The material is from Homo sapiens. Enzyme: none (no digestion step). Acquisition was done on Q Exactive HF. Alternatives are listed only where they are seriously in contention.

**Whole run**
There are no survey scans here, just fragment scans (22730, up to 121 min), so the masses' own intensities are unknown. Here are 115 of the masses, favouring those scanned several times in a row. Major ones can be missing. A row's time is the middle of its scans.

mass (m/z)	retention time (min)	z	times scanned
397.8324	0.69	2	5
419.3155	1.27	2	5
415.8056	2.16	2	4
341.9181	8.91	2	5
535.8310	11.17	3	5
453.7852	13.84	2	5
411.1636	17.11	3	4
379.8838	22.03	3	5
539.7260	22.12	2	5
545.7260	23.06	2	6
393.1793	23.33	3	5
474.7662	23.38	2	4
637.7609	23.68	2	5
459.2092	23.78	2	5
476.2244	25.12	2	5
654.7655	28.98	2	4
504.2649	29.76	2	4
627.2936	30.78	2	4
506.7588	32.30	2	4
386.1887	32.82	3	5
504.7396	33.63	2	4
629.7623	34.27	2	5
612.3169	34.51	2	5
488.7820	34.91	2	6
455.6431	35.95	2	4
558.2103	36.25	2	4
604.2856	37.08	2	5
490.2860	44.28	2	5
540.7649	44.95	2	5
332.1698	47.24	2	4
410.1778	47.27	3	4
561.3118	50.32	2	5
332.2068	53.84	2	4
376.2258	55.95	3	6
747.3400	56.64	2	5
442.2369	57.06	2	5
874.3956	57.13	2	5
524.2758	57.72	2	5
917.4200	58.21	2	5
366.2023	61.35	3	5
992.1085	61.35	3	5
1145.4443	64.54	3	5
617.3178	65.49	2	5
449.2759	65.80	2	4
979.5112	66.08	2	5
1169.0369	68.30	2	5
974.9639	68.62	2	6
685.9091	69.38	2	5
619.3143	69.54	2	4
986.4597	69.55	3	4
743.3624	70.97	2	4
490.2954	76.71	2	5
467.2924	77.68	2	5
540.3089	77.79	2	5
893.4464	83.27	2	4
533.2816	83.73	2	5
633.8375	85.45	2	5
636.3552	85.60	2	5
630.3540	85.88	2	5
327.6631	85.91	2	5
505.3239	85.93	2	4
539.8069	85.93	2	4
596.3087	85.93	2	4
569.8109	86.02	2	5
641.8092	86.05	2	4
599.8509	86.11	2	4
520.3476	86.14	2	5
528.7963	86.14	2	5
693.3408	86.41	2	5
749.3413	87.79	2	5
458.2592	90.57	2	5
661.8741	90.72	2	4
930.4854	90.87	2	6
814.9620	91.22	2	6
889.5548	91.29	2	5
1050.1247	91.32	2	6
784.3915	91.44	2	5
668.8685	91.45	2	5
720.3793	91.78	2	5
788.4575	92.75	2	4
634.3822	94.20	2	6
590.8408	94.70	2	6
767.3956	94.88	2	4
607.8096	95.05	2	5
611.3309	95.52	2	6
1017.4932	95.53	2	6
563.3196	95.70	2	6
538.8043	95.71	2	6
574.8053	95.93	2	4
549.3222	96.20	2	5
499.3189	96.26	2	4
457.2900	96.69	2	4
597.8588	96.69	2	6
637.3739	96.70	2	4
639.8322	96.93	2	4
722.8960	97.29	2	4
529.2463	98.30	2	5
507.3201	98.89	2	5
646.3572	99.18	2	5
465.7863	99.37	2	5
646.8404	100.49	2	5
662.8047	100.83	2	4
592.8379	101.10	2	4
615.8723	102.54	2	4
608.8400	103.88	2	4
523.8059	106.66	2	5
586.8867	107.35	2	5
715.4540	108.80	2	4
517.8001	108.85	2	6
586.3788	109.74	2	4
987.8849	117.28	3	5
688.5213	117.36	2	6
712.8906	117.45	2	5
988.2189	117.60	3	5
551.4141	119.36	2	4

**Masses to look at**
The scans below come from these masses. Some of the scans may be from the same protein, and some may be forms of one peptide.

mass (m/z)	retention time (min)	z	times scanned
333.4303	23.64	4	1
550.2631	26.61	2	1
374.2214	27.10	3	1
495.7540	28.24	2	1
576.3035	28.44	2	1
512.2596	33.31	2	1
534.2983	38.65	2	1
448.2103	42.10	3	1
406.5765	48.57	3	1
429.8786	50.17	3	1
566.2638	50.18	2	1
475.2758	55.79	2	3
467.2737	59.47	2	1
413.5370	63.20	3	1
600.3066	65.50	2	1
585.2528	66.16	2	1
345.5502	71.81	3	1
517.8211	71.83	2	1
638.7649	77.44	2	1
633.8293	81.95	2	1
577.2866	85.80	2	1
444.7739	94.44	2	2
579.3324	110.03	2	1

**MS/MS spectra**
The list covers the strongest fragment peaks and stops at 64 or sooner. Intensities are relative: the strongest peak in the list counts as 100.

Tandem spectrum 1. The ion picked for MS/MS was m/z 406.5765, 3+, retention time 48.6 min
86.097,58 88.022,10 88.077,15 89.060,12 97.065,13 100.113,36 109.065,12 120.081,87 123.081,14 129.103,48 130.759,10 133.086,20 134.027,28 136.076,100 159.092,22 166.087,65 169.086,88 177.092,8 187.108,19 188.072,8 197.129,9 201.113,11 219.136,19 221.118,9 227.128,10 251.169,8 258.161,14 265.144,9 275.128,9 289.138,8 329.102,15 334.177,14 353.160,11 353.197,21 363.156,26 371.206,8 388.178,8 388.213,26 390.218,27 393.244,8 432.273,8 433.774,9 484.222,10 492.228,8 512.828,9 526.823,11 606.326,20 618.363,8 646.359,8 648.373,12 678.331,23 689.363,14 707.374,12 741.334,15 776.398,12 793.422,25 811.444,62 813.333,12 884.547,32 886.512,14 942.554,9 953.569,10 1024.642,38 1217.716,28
Peaks accounted for:
- Imm-F, 120.081
- y_1, 166.087
- y_3, 334.177
- b_7^2+, 393.244
- b_3, 432.273
- b_8-18^2+, 433.774
- b_10^2+, 526.823
- y_6, 618.363
- b_8, 884.547
- parent, 1217.716
Matches: {"RKFPAGKVPAF": "98%"}

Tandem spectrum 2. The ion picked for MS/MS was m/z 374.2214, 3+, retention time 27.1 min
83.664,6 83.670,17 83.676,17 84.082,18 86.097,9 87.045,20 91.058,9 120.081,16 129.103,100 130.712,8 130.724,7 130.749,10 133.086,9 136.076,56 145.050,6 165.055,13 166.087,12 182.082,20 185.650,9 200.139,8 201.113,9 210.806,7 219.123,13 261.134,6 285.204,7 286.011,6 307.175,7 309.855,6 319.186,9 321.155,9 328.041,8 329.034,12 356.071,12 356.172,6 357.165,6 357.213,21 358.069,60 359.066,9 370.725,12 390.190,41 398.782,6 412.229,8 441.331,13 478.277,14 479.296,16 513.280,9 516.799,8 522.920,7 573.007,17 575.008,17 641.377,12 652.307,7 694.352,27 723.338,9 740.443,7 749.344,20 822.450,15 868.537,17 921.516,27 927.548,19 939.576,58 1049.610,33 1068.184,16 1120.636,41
Peaks accounted for:
- Imm-K-17, 84.082
- Imm-L/I, 86.097
- Imm-Y, 136.076
- y_1, 182.082
- b_2, 200.139
- int. QRID, 513.280
- y_8-17^2+, 516.799
- y_5, 694.352
- y_6, 822.450
- y_7, 921.516
- b_8, 939.576
- y_8, 1049.610
Matches: {"AKVKQRIDY": "99%"}

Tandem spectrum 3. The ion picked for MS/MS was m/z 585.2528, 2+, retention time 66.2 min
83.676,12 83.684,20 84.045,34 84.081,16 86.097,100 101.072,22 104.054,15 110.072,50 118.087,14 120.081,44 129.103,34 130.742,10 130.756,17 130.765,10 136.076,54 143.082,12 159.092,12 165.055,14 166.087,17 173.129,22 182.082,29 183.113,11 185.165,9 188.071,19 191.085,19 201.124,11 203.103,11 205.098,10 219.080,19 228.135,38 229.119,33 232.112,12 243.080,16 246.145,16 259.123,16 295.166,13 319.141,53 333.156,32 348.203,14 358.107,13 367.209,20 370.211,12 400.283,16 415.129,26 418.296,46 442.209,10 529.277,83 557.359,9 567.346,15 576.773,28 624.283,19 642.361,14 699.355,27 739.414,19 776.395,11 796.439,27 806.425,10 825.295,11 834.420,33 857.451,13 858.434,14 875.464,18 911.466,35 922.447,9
Peaks accounted for:
- Imm-Q-17, 84.045
- Imm-L/I, 86.097
- Imm-Q, 101.072
- Imm-M, 104.054
- y_1, 118.087
- a_2, 191.085
- b_2, 219.080
- y_2-18, 228.135
- y_2-17, 229.119
- y_2, 246.145
- b_7, 825.295
Matches: {"SMIDC[Carbamidomethyl]SMVQV": "90%"}
Likely also present: QMDGPLPLHY [z=2] - y_1 182.082, y_2 319.141, y_4 529.277, y_5 642.361, y_6 739.414, y_7 796.439, y_8 911.466

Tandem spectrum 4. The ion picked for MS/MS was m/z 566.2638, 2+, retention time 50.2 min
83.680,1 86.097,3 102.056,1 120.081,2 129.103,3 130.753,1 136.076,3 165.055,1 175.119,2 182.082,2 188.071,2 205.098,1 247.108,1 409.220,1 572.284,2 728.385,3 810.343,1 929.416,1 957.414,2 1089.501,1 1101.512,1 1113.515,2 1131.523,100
Peaks accounted for:
- Imm-E, 102.056
- Imm-F, 120.081
- Imm-Y, 136.076
- y_1, 175.119
- a_2, 247.108
- y_3, 409.220
- y_4, 572.284
- y_5, 728.385
- b_6, 810.343
- a_7, 929.416
- b_7, 957.414
- parent, 1131.523
Matches: {"[Gln->pyro-Glu]-QYERYSFR": "90%"}

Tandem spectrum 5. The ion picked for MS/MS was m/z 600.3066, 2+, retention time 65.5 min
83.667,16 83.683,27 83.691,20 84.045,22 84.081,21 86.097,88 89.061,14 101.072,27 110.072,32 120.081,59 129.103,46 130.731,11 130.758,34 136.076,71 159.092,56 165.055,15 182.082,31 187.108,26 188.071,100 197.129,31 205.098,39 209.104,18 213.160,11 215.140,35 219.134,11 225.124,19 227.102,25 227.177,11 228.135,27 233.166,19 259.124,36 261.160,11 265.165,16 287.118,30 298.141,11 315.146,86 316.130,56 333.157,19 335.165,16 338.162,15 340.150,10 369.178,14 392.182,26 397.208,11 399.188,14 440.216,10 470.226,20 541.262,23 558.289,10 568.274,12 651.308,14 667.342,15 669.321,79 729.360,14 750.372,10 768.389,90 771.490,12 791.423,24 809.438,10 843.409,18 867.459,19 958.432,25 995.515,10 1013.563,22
Peaks accounted for:
- Imm-E-18, 84.045
- Imm-Q, 101.072
- Imm-W, 159.092
- y_1, 205.098
- int. PEA, 298.141
- y_2-18, 315.146
- y_2-17, 316.130
- y_2, 333.157
- int. PEAA, 369.178
- b_4, 399.188
- int. PEAAA, 440.216
- b_5, 470.226
- b_6, 541.262
- int. PEAAAQ, 568.274
- b_7-18, 651.308
- b_7, 669.321
- b_8-18, 750.372
- b_8, 768.389
- b_9, 867.459
- b_10, 995.515
Matches: {"TPEAAAQVVQW": "99%"}

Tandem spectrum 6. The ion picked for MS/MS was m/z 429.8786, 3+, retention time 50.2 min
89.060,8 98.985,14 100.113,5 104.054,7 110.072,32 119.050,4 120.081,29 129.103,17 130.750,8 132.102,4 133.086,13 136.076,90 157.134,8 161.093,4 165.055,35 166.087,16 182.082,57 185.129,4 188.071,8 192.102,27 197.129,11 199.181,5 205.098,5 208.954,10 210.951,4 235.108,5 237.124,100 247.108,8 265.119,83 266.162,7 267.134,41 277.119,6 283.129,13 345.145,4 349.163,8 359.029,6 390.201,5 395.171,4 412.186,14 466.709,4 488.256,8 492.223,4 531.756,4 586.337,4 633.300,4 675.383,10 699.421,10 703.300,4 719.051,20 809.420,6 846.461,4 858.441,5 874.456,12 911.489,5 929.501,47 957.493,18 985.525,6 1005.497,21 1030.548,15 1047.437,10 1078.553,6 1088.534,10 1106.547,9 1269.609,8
Peaks accounted for:
- Imm-M, 104.054
- Imm-H, 110.072
- Imm-F, 120.081
- Imm-Y, 136.076
- y_1, 182.082
- y_2-18, 265.119
- b_2, 266.162
- y_2, 283.129
- a_7, 846.461
- b_7, 874.456
- b_8, 1005.497
- a_9, 1078.553
- b_9-18, 1088.534
- b_9, 1106.547
Matches: {"HKFAKDFMTY": "90%"}

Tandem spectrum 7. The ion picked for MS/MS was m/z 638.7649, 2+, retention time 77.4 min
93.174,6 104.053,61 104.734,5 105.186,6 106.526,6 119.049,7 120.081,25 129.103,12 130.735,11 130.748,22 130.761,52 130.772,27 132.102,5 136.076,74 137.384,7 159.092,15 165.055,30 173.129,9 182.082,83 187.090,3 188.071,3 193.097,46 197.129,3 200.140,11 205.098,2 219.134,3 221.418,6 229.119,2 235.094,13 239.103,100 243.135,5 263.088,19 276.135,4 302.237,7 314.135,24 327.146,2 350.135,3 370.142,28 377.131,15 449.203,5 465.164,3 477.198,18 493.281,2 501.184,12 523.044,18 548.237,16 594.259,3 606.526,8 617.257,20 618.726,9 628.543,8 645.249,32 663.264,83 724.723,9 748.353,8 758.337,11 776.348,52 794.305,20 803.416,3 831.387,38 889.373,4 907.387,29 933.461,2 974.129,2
Peaks accounted for:
- Imm-M, 104.053
- Imm-Y, 136.076
- y_1, 182.082
- int. DI, 229.119
- int. MM-28, 235.094
- y_2, 239.103
- int. MM, 263.088
- b_3, 314.135
- int. DYA, 350.135
- y_3, 370.142
- a_4, 449.203
- int. DYAD, 465.164
- b_4, 477.198
- y_4, 501.184
- b_5, 548.237
- b_6-18, 645.249
- b_6, 663.264
- a_7, 748.353
- b_7-18, 758.337
- b_7, 776.348
- b_8-18, 889.373
- b_8, 907.387
Matches: {"PTDYADIMMGY": "99%"}

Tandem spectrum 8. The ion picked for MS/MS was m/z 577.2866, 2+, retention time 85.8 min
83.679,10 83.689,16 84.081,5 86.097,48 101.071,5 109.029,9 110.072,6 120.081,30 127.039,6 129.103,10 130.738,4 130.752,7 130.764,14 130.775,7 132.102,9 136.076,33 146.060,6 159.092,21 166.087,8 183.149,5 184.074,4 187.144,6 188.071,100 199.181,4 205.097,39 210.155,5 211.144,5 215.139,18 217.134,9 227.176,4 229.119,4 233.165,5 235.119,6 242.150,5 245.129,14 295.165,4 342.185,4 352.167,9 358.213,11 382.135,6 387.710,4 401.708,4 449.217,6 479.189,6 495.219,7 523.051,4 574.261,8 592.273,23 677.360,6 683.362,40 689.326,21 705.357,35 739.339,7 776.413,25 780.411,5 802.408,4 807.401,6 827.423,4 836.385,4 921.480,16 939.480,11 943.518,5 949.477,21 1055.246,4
Peaks accounted for:
- Imm-L/I, 86.097
- Imm-H, 110.072
- Imm-F, 120.081
- Imm-W, 159.092
- a_2, 183.149
- y_1, 205.097
- b_2, 211.144
- y_2, 352.167
- int. LPF, 358.213
- int. HED, 382.135
- b_7^2+, 401.708
- y_3, 449.217
- int. PHED, 479.189
- int. HEDL, 495.219
- b_5-18, 574.261
- b_5, 592.273
- a_6, 677.360
- int. PHEDLP, 689.326
- b_6, 705.357
- b_7, 802.408
- a_8, 921.480
- b_8, 949.477
Matches: {"LPHEDLPFW": "99%"}

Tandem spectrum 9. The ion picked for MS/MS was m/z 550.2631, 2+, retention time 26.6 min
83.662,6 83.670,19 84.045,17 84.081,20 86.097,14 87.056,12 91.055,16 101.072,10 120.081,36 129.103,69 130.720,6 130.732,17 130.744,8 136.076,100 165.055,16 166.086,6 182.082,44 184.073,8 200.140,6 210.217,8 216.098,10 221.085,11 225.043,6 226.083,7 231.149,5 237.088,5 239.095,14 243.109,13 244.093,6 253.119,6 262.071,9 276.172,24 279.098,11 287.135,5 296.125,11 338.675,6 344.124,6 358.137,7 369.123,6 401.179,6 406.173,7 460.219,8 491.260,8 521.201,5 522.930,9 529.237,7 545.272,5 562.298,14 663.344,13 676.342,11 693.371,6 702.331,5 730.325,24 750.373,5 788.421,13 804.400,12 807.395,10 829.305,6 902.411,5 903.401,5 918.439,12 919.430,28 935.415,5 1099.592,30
Peaks accounted for:
- Imm-Q-17, 84.045
- Imm-K-17, 84.081
- Imm-N, 87.056
- Imm-Q, 101.072
- Imm-F, 120.081
- Imm-Y, 136.076
- y_1, 182.082
- b_2, 276.172
- y_2-17, 279.098
- int. SQA, 287.135
- y_2, 296.125
- b_6^2+, 338.675
- int. SQAN, 401.179
- y_3-18, 406.173
- b_4, 491.260
- y_4-17, 521.201
- b_5-17, 545.272
- b_5, 562.298
- b_6, 676.342
- b_7, 804.400
- b_8, 918.439
- y_8-17, 935.415
Matches: {"FKSQANQNY": "99%"}

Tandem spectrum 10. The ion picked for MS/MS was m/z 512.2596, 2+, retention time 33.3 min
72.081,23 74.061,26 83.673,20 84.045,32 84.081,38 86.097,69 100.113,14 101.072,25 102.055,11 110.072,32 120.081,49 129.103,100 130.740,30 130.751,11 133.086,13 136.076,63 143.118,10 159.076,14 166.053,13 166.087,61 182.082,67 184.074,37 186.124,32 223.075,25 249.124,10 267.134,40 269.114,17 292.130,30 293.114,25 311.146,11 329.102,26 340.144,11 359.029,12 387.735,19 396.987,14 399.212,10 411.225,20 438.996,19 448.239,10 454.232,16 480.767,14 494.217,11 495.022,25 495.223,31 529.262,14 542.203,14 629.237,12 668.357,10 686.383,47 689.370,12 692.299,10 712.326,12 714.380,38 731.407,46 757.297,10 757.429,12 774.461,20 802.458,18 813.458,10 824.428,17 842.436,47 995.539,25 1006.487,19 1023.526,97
Peaks accounted for:
- Imm-Q-17, 84.045
- Imm-K-17, 84.081
- Imm-L/I, 86.097
- Imm-Q, 101.072
- Imm-Y, 136.076
- y_1, 182.082
- b_2, 186.124
- y_2-18, 292.130
- y_2-17, 293.114
- a_7, 686.383
- y_6-18, 692.299
- b_7, 714.380
- b_8-18, 824.428
- b_8, 842.436
Matches: {"GKKDDGLQY": "90%"}

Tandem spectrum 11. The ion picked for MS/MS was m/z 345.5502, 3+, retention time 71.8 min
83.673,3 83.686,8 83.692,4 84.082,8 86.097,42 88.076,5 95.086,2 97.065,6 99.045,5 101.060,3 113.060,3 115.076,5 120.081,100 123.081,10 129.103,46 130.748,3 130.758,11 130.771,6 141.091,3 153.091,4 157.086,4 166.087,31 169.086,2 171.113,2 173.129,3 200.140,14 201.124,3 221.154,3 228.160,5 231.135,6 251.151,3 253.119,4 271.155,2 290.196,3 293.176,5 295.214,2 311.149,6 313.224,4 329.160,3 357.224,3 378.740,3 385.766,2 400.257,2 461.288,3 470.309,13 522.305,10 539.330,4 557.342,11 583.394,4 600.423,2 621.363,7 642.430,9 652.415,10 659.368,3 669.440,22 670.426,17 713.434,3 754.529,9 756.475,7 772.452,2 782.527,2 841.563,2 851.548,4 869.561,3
Peaks accounted for:
- Imm-K-17, 84.082
- Imm-L/I, 86.097
- Imm-F, 120.081
- y_1, 166.087
- int. LS-28, 173.129
- b_2, 200.140
- int. LS, 201.124
- y_2, 253.119
- b_3-18, 295.214
- b_3, 313.224
- int. LSR, 357.224
- b_4, 400.257
- int. LSRL, 470.309
- b_5-17, 539.330
- b_6-17, 652.415
- b_6, 669.440
- a_7, 754.529
- b_7, 782.527
- a_8, 841.563
- b_8-18, 851.548
- b_8, 869.561
Matches: {"KALSRLISF": "99%"}

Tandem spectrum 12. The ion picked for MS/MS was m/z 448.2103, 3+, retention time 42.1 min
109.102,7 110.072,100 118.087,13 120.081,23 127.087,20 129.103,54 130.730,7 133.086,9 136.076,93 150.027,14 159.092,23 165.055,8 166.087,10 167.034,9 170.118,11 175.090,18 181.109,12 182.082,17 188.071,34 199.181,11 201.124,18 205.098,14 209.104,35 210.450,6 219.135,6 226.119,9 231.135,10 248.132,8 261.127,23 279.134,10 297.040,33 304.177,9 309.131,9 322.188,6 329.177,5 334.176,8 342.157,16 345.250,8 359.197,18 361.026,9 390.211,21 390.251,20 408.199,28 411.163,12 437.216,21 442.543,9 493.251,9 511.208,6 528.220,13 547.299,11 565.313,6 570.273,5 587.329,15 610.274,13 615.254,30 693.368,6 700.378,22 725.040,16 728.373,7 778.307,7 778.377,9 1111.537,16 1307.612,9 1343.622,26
Peaks accounted for:
- Imm-H, 110.072
- Imm-Y, 136.076
- Imm-W, 159.092
- a_2, 181.109
- y_1, 205.098
- b_2, 209.104
- b_3-18, 304.177
- b_3, 322.188
- y_2, 342.157
- int. SGEH, 411.163
- b_4, 437.216
- y_4, 528.220
- b_5-18, 547.299
- b_5, 565.313
- y_5, 615.254
- a_6, 700.378
- b_6, 728.373
Matches: {"HALDKYSGEHW": "99%"}

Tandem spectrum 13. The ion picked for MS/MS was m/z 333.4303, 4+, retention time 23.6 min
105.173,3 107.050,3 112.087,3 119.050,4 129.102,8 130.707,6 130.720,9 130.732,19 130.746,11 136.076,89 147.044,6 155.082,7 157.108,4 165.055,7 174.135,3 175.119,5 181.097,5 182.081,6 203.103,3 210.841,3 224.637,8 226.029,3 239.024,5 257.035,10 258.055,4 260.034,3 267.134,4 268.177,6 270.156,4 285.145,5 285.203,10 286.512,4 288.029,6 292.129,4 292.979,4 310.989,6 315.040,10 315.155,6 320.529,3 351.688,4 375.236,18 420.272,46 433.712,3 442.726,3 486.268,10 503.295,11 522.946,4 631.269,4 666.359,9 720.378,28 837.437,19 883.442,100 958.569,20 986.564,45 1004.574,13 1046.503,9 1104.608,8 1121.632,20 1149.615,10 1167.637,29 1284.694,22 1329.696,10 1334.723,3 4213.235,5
Peaks accounted for:
- Imm-R-17, 112.087
- Imm-Y, 136.076
- y_1, 182.081
- b_3^2+, 224.637
- b_2-17, 268.177
- b_2, 285.203
- b_6^3+, 286.512
- a_3, 420.272
- y_6-17^2+, 433.712
- y_6, 883.442
- a_7, 958.569
- b_7, 986.564
- y_7, 1046.503
Matches: {"RKYPRREYY": "99%"}

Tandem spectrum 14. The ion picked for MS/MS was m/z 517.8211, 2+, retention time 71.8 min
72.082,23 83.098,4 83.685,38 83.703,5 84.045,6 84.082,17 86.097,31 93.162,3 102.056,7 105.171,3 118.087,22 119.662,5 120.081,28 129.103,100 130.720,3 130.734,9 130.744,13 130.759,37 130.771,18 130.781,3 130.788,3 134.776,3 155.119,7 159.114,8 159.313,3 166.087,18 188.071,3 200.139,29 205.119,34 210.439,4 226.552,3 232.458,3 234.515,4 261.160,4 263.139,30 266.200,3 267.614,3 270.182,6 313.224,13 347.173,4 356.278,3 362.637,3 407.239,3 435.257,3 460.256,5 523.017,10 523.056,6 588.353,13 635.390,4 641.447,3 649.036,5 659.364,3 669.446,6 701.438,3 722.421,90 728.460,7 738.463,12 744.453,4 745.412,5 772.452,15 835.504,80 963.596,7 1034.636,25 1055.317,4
The same neutral mass as scan 11, at another charge and at about the same time. The peaks in common include that scan's b_2, b_3, b_6 and y_1.
Peaks accounted for:
- Imm-K-17, 84.082
- Imm-L/I, 86.097
- Imm-F, 120.081
- y_1, 166.087
- b_2, 200.139
- b_3, 313.224
- y_5, 635.390
- a_6, 641.447
- b_6, 669.446
- y_6, 722.421
- y_7, 835.504
- parent, 1034.636
Matches: {"KALSRLISF": "90%", "KALSRLSIF": "5%"}

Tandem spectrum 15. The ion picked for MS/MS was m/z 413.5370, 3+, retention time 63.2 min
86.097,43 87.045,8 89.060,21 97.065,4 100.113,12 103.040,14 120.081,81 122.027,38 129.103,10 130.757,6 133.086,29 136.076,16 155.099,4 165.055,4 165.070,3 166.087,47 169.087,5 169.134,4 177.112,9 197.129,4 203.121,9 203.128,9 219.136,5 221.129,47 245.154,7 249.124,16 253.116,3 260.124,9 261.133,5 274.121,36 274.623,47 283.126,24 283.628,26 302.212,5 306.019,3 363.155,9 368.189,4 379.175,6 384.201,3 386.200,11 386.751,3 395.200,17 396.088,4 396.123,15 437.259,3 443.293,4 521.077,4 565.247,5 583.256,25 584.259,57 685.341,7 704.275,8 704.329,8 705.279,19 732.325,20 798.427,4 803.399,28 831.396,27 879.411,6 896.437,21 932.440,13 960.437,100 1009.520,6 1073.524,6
Peaks accounted for:
- Imm-L/I, 86.097
- Imm-F, 120.081
- Imm-Y, 136.076
- y_1, 166.087
- a_5, 704.329
- b_5, 732.325
- a_6, 803.399
- b_6, 831.396
- b_7-64, 896.437
- a_7, 932.440
- b_7, 960.437
- b_8-64, 1009.520
- b_8, 1073.524
Matches: {"M[Oxidation]QHRYVELF": "90%"}

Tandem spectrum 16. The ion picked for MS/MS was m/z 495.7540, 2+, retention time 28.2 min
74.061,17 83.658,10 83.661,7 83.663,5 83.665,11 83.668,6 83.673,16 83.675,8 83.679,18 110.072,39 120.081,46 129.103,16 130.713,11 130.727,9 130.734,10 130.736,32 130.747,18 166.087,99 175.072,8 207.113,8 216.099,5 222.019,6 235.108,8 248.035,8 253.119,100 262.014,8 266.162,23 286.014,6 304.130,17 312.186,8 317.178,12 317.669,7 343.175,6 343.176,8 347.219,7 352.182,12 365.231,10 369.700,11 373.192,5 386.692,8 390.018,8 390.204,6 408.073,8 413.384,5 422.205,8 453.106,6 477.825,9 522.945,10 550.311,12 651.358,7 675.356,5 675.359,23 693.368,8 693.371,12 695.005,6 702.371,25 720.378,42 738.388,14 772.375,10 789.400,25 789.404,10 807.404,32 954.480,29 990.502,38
Peaks accounted for:
- Imm-T, 74.061
- Imm-H, 110.072
- Imm-F, 120.081
- y_1, 166.087
- int. SS, 175.072
- int. NT, 216.099
- y_2-18, 235.108
- y_2, 253.119
- b_2, 266.162
- b_6-18^2+, 317.178
- b_6-17^2+, 317.669
- b_3-18, 347.219
- b_3, 365.231
- b_7^2+, 369.700
- b_5, 550.311
- b_6, 651.358
- b_7-18, 720.378
- b_7, 738.388
- parent, 990.502
Matches: {"HKVANTSSF": "99%"}

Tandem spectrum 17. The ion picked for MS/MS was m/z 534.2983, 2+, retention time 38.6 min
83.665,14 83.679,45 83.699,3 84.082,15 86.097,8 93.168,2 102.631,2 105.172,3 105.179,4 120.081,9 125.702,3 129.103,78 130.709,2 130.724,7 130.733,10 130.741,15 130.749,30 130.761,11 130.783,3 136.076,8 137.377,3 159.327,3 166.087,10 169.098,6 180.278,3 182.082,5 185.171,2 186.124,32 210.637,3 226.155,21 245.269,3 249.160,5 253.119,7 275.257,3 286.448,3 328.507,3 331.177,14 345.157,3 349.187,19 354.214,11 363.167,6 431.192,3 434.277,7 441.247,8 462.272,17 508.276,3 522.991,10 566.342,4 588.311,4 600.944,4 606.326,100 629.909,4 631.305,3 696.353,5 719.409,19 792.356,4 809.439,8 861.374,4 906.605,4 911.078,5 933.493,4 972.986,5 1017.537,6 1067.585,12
Peaks accounted for:
- Imm-K-17, 84.082
- Imm-L/I, 86.097
- Imm-F, 120.081
- Imm-Y, 136.076
- y_1, 166.087
- b_2-17, 169.098
- b_2, 186.124
- y_2, 253.119
- b_3-18, 331.177
- b_3, 349.187
- int. PKQ, 354.214
- y_3-18, 363.167
- a_4, 434.277
- int. PKQS, 441.247
- b_4, 462.272
- y_5-18, 588.311
- y_5, 606.326
- y_6, 719.409
- parent, 1067.585
Matches: {"GKYIPKQSF": "99%"}

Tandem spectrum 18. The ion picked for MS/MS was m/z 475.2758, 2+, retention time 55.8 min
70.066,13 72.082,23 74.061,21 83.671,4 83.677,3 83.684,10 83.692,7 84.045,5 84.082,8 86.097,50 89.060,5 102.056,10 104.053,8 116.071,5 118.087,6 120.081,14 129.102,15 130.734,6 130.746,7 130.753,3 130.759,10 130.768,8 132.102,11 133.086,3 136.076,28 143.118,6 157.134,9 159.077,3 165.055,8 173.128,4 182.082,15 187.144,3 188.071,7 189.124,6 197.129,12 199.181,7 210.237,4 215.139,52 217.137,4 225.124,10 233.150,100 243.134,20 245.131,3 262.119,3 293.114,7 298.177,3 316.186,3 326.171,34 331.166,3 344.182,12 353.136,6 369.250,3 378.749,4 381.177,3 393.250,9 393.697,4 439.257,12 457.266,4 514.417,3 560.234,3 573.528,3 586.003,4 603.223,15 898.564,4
Peaks accounted for: nothing assigned
Matches: none found

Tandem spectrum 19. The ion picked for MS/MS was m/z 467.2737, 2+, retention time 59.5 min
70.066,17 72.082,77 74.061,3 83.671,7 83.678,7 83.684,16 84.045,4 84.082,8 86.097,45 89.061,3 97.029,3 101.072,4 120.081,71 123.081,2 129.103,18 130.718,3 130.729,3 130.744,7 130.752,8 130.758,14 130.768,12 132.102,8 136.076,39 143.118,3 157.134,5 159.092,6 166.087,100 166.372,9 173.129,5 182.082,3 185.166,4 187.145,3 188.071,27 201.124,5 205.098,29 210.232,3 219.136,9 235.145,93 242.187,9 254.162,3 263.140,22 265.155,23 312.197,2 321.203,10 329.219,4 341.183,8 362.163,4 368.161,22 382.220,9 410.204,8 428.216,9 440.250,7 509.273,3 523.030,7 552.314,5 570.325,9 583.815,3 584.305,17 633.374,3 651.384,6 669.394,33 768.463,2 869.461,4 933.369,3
Peaks accounted for:
- Imm-P, 70.066
- Imm-V, 72.082
- Imm-K-17, 84.082
- Imm-L/I, 86.097
- Imm-F, 120.081
- y_1, 166.087
- b_2, 242.187
- y_2, 265.155
- b_3, 329.219
- int. PGSV, 341.183
- int. PGSVV, 440.250
- b_6-18, 552.314
- b_6, 570.325
- b_7-18, 651.384
- b_7, 669.394
- b_8, 768.463
Matches: {"LKSPGSVVF": "85%", "something else": "15%"}

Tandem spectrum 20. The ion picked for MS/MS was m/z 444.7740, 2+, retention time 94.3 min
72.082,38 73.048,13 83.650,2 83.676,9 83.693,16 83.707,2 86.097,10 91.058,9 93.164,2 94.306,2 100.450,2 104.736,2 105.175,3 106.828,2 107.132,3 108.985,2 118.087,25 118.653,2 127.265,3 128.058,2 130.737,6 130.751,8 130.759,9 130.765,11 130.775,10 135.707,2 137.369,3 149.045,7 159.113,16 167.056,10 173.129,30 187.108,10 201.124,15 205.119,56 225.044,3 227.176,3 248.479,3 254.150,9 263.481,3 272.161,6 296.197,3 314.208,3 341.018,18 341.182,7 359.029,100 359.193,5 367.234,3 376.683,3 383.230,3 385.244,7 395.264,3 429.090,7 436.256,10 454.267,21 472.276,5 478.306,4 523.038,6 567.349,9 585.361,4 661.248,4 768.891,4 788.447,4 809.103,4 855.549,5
Peaks accounted for:
- Imm-V, 72.082
- Imm-L/I, 86.097
- y_1, 118.087
- a_2, 173.129
- y_2-18, 187.108
- b_2, 201.124
- y_2, 205.119
- int. LL, 227.176
- b_3-18, 254.150
- b_3, 272.161
- int. SLL-18, 296.197
- int. SLL, 314.208
- b_4-18, 341.182
- b_4, 359.193
- int. LASL, 385.244
- b_5-18, 454.267
- b_5, 472.276
- b_6-18, 567.349
- b_6, 585.361
Matches: {"SLASLLVSV": "99%"}

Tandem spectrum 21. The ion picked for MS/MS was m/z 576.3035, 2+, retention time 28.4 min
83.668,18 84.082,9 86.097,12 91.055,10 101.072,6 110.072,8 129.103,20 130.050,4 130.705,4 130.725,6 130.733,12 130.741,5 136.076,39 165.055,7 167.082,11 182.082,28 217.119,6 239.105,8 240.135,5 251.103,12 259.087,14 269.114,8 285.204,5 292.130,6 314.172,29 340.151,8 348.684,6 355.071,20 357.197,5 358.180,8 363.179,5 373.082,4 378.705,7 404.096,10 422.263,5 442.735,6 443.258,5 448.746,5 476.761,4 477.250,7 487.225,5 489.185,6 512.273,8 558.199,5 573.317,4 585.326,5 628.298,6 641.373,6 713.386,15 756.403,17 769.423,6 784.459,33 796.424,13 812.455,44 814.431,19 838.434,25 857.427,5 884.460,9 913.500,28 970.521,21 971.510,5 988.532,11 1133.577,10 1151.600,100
Peaks accounted for:
- Imm-K-17, 84.082
- Imm-Q, 101.072
- Imm-H, 110.072
- Imm-Y, 136.076
- y_1, 182.082
- y_2, 239.105
- b_2, 285.204
- y_3, 340.151
- b_5-17^2+, 348.684
- b_5^2+, 357.197
- b_3, 422.263
- b_7-17^2+, 448.746
- b_8-18^2+, 476.761
- b_8-17^2+, 477.250
- b_4, 585.326
- b_5, 713.386
- a_6, 784.459
- b_6, 812.455
- b_7, 913.500
- b_8, 970.521
- parent, 1151.600
Matches: {"RKHYQVTGY": "99%"}

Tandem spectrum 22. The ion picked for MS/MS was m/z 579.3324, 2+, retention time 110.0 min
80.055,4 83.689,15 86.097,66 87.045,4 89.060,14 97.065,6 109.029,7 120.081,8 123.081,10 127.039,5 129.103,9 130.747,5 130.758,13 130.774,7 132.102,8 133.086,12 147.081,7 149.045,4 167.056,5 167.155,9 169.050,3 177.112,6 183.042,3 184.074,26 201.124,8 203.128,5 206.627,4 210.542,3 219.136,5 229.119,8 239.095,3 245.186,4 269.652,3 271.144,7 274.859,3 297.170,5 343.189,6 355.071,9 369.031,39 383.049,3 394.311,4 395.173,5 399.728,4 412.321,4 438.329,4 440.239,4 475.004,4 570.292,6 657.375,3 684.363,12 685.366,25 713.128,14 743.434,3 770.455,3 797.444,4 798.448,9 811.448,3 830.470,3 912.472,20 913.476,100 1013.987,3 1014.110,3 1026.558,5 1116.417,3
Peaks accounted for:
- Imm-L/I, 86.097
- y_1, 132.102
- y_2, 245.186
- b_5^2+, 343.189
- b_6^2+, 399.728
- a_5, 657.375
- b_5, 685.366
- a_6, 770.455
- b_6, 798.448
- b_7, 913.476
- b_8, 1026.558
Matches: {"KQWLEIDLL": "65%", "something else": "35%"}

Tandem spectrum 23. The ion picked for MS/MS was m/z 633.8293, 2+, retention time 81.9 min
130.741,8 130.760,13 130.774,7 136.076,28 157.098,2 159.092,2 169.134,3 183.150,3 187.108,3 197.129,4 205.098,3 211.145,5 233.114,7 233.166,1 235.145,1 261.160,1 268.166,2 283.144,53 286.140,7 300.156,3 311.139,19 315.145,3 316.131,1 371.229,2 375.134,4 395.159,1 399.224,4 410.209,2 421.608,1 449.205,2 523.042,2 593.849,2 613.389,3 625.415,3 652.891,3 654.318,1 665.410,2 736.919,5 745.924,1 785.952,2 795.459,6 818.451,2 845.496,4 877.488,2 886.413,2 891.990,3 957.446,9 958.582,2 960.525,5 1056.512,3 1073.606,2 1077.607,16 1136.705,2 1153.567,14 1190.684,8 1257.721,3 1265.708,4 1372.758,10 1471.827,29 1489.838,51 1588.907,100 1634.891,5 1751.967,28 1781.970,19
Peaks accounted for:
- Imm-Y, 136.076
- Imm-W, 159.092
- a_2, 183.150
- y_1, 205.098
- b_2, 211.145
- y_2-18, 315.145
- y_2-17, 316.131
- y_6, 886.413
- y_7, 957.446
- y_8, 1056.512
- y_9, 1153.567
Matches: {"LPVADYFKQW": "90%"}

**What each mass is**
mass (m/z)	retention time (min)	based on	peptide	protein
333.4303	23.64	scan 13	RKYPRREYY	SUCLA2
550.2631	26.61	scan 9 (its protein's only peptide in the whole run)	FKSQANQNY	PNRC2 (rests on one peptide)
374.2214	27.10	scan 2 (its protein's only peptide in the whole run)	AKVKQRIDY	MYO1C (rests on one peptide)
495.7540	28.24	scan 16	HKVANTSSF	BUB1
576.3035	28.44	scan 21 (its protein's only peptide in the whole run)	RKHYQVTGY	POMT2 (rests on one peptide)
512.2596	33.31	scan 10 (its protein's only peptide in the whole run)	GKKDDGLQY	TMEFF1 (rests on one peptide)
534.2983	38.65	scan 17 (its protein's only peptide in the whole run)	GKYIPKQSF	EMC3 (rests on one peptide)
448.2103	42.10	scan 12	HALDKYSGEHW	CRTAP
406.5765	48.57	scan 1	RKFPAGKVPAF	EEF1G
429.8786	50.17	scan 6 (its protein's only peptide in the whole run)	HKFAKDFMTY	ANAPC1 (rests on one peptide)
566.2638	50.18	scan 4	[Gln->pyro-Glu]-QYERYSFR	CRTAP
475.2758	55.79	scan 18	no label	-
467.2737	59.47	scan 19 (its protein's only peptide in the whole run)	LKSPGSVVF	ATP6AP2 (rests on one peptide)
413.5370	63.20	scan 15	M[Oxidation]QHRYVELF	HNRNPH1 (or a close relative)
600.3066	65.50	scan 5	TPEAAAQVVQW	EEF1G
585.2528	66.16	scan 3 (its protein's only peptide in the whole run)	SMIDC[Carbamidomethyl]SMVQV	TIMM17A (rests on one peptide)
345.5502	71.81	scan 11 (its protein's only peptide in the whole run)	KALSRLISF	ZNF491 (rests on one peptide)
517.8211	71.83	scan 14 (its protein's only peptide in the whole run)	KALSRLISF	ZNF491 (rests on one peptide)
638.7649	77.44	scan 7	PTDYADIMMGY	ZC3H7B
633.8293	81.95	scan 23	LPVADYFKQW	ERI3
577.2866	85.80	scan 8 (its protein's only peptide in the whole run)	LPHEDLPFW	LMF2 (rests on one peptide)
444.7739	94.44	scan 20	SLASLLVSV	EXOSC7
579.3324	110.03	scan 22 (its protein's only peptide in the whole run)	KQWLEIDLL (uncertain)	F5, if the peptide is right (rests on one peptide)

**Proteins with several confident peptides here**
- Scans 1 and 5: 2 peptides of Elongation factor 1-gamma (EEF1G, P26641). These scans cover residues 51-61 and 88-98 of its 437 residues.
- Scans 4 and 12: 2 peptides of Cartilage-associated protein (CRTAP, O75718). These scans cover residues 27-34 and 50-60 of its 401 residues.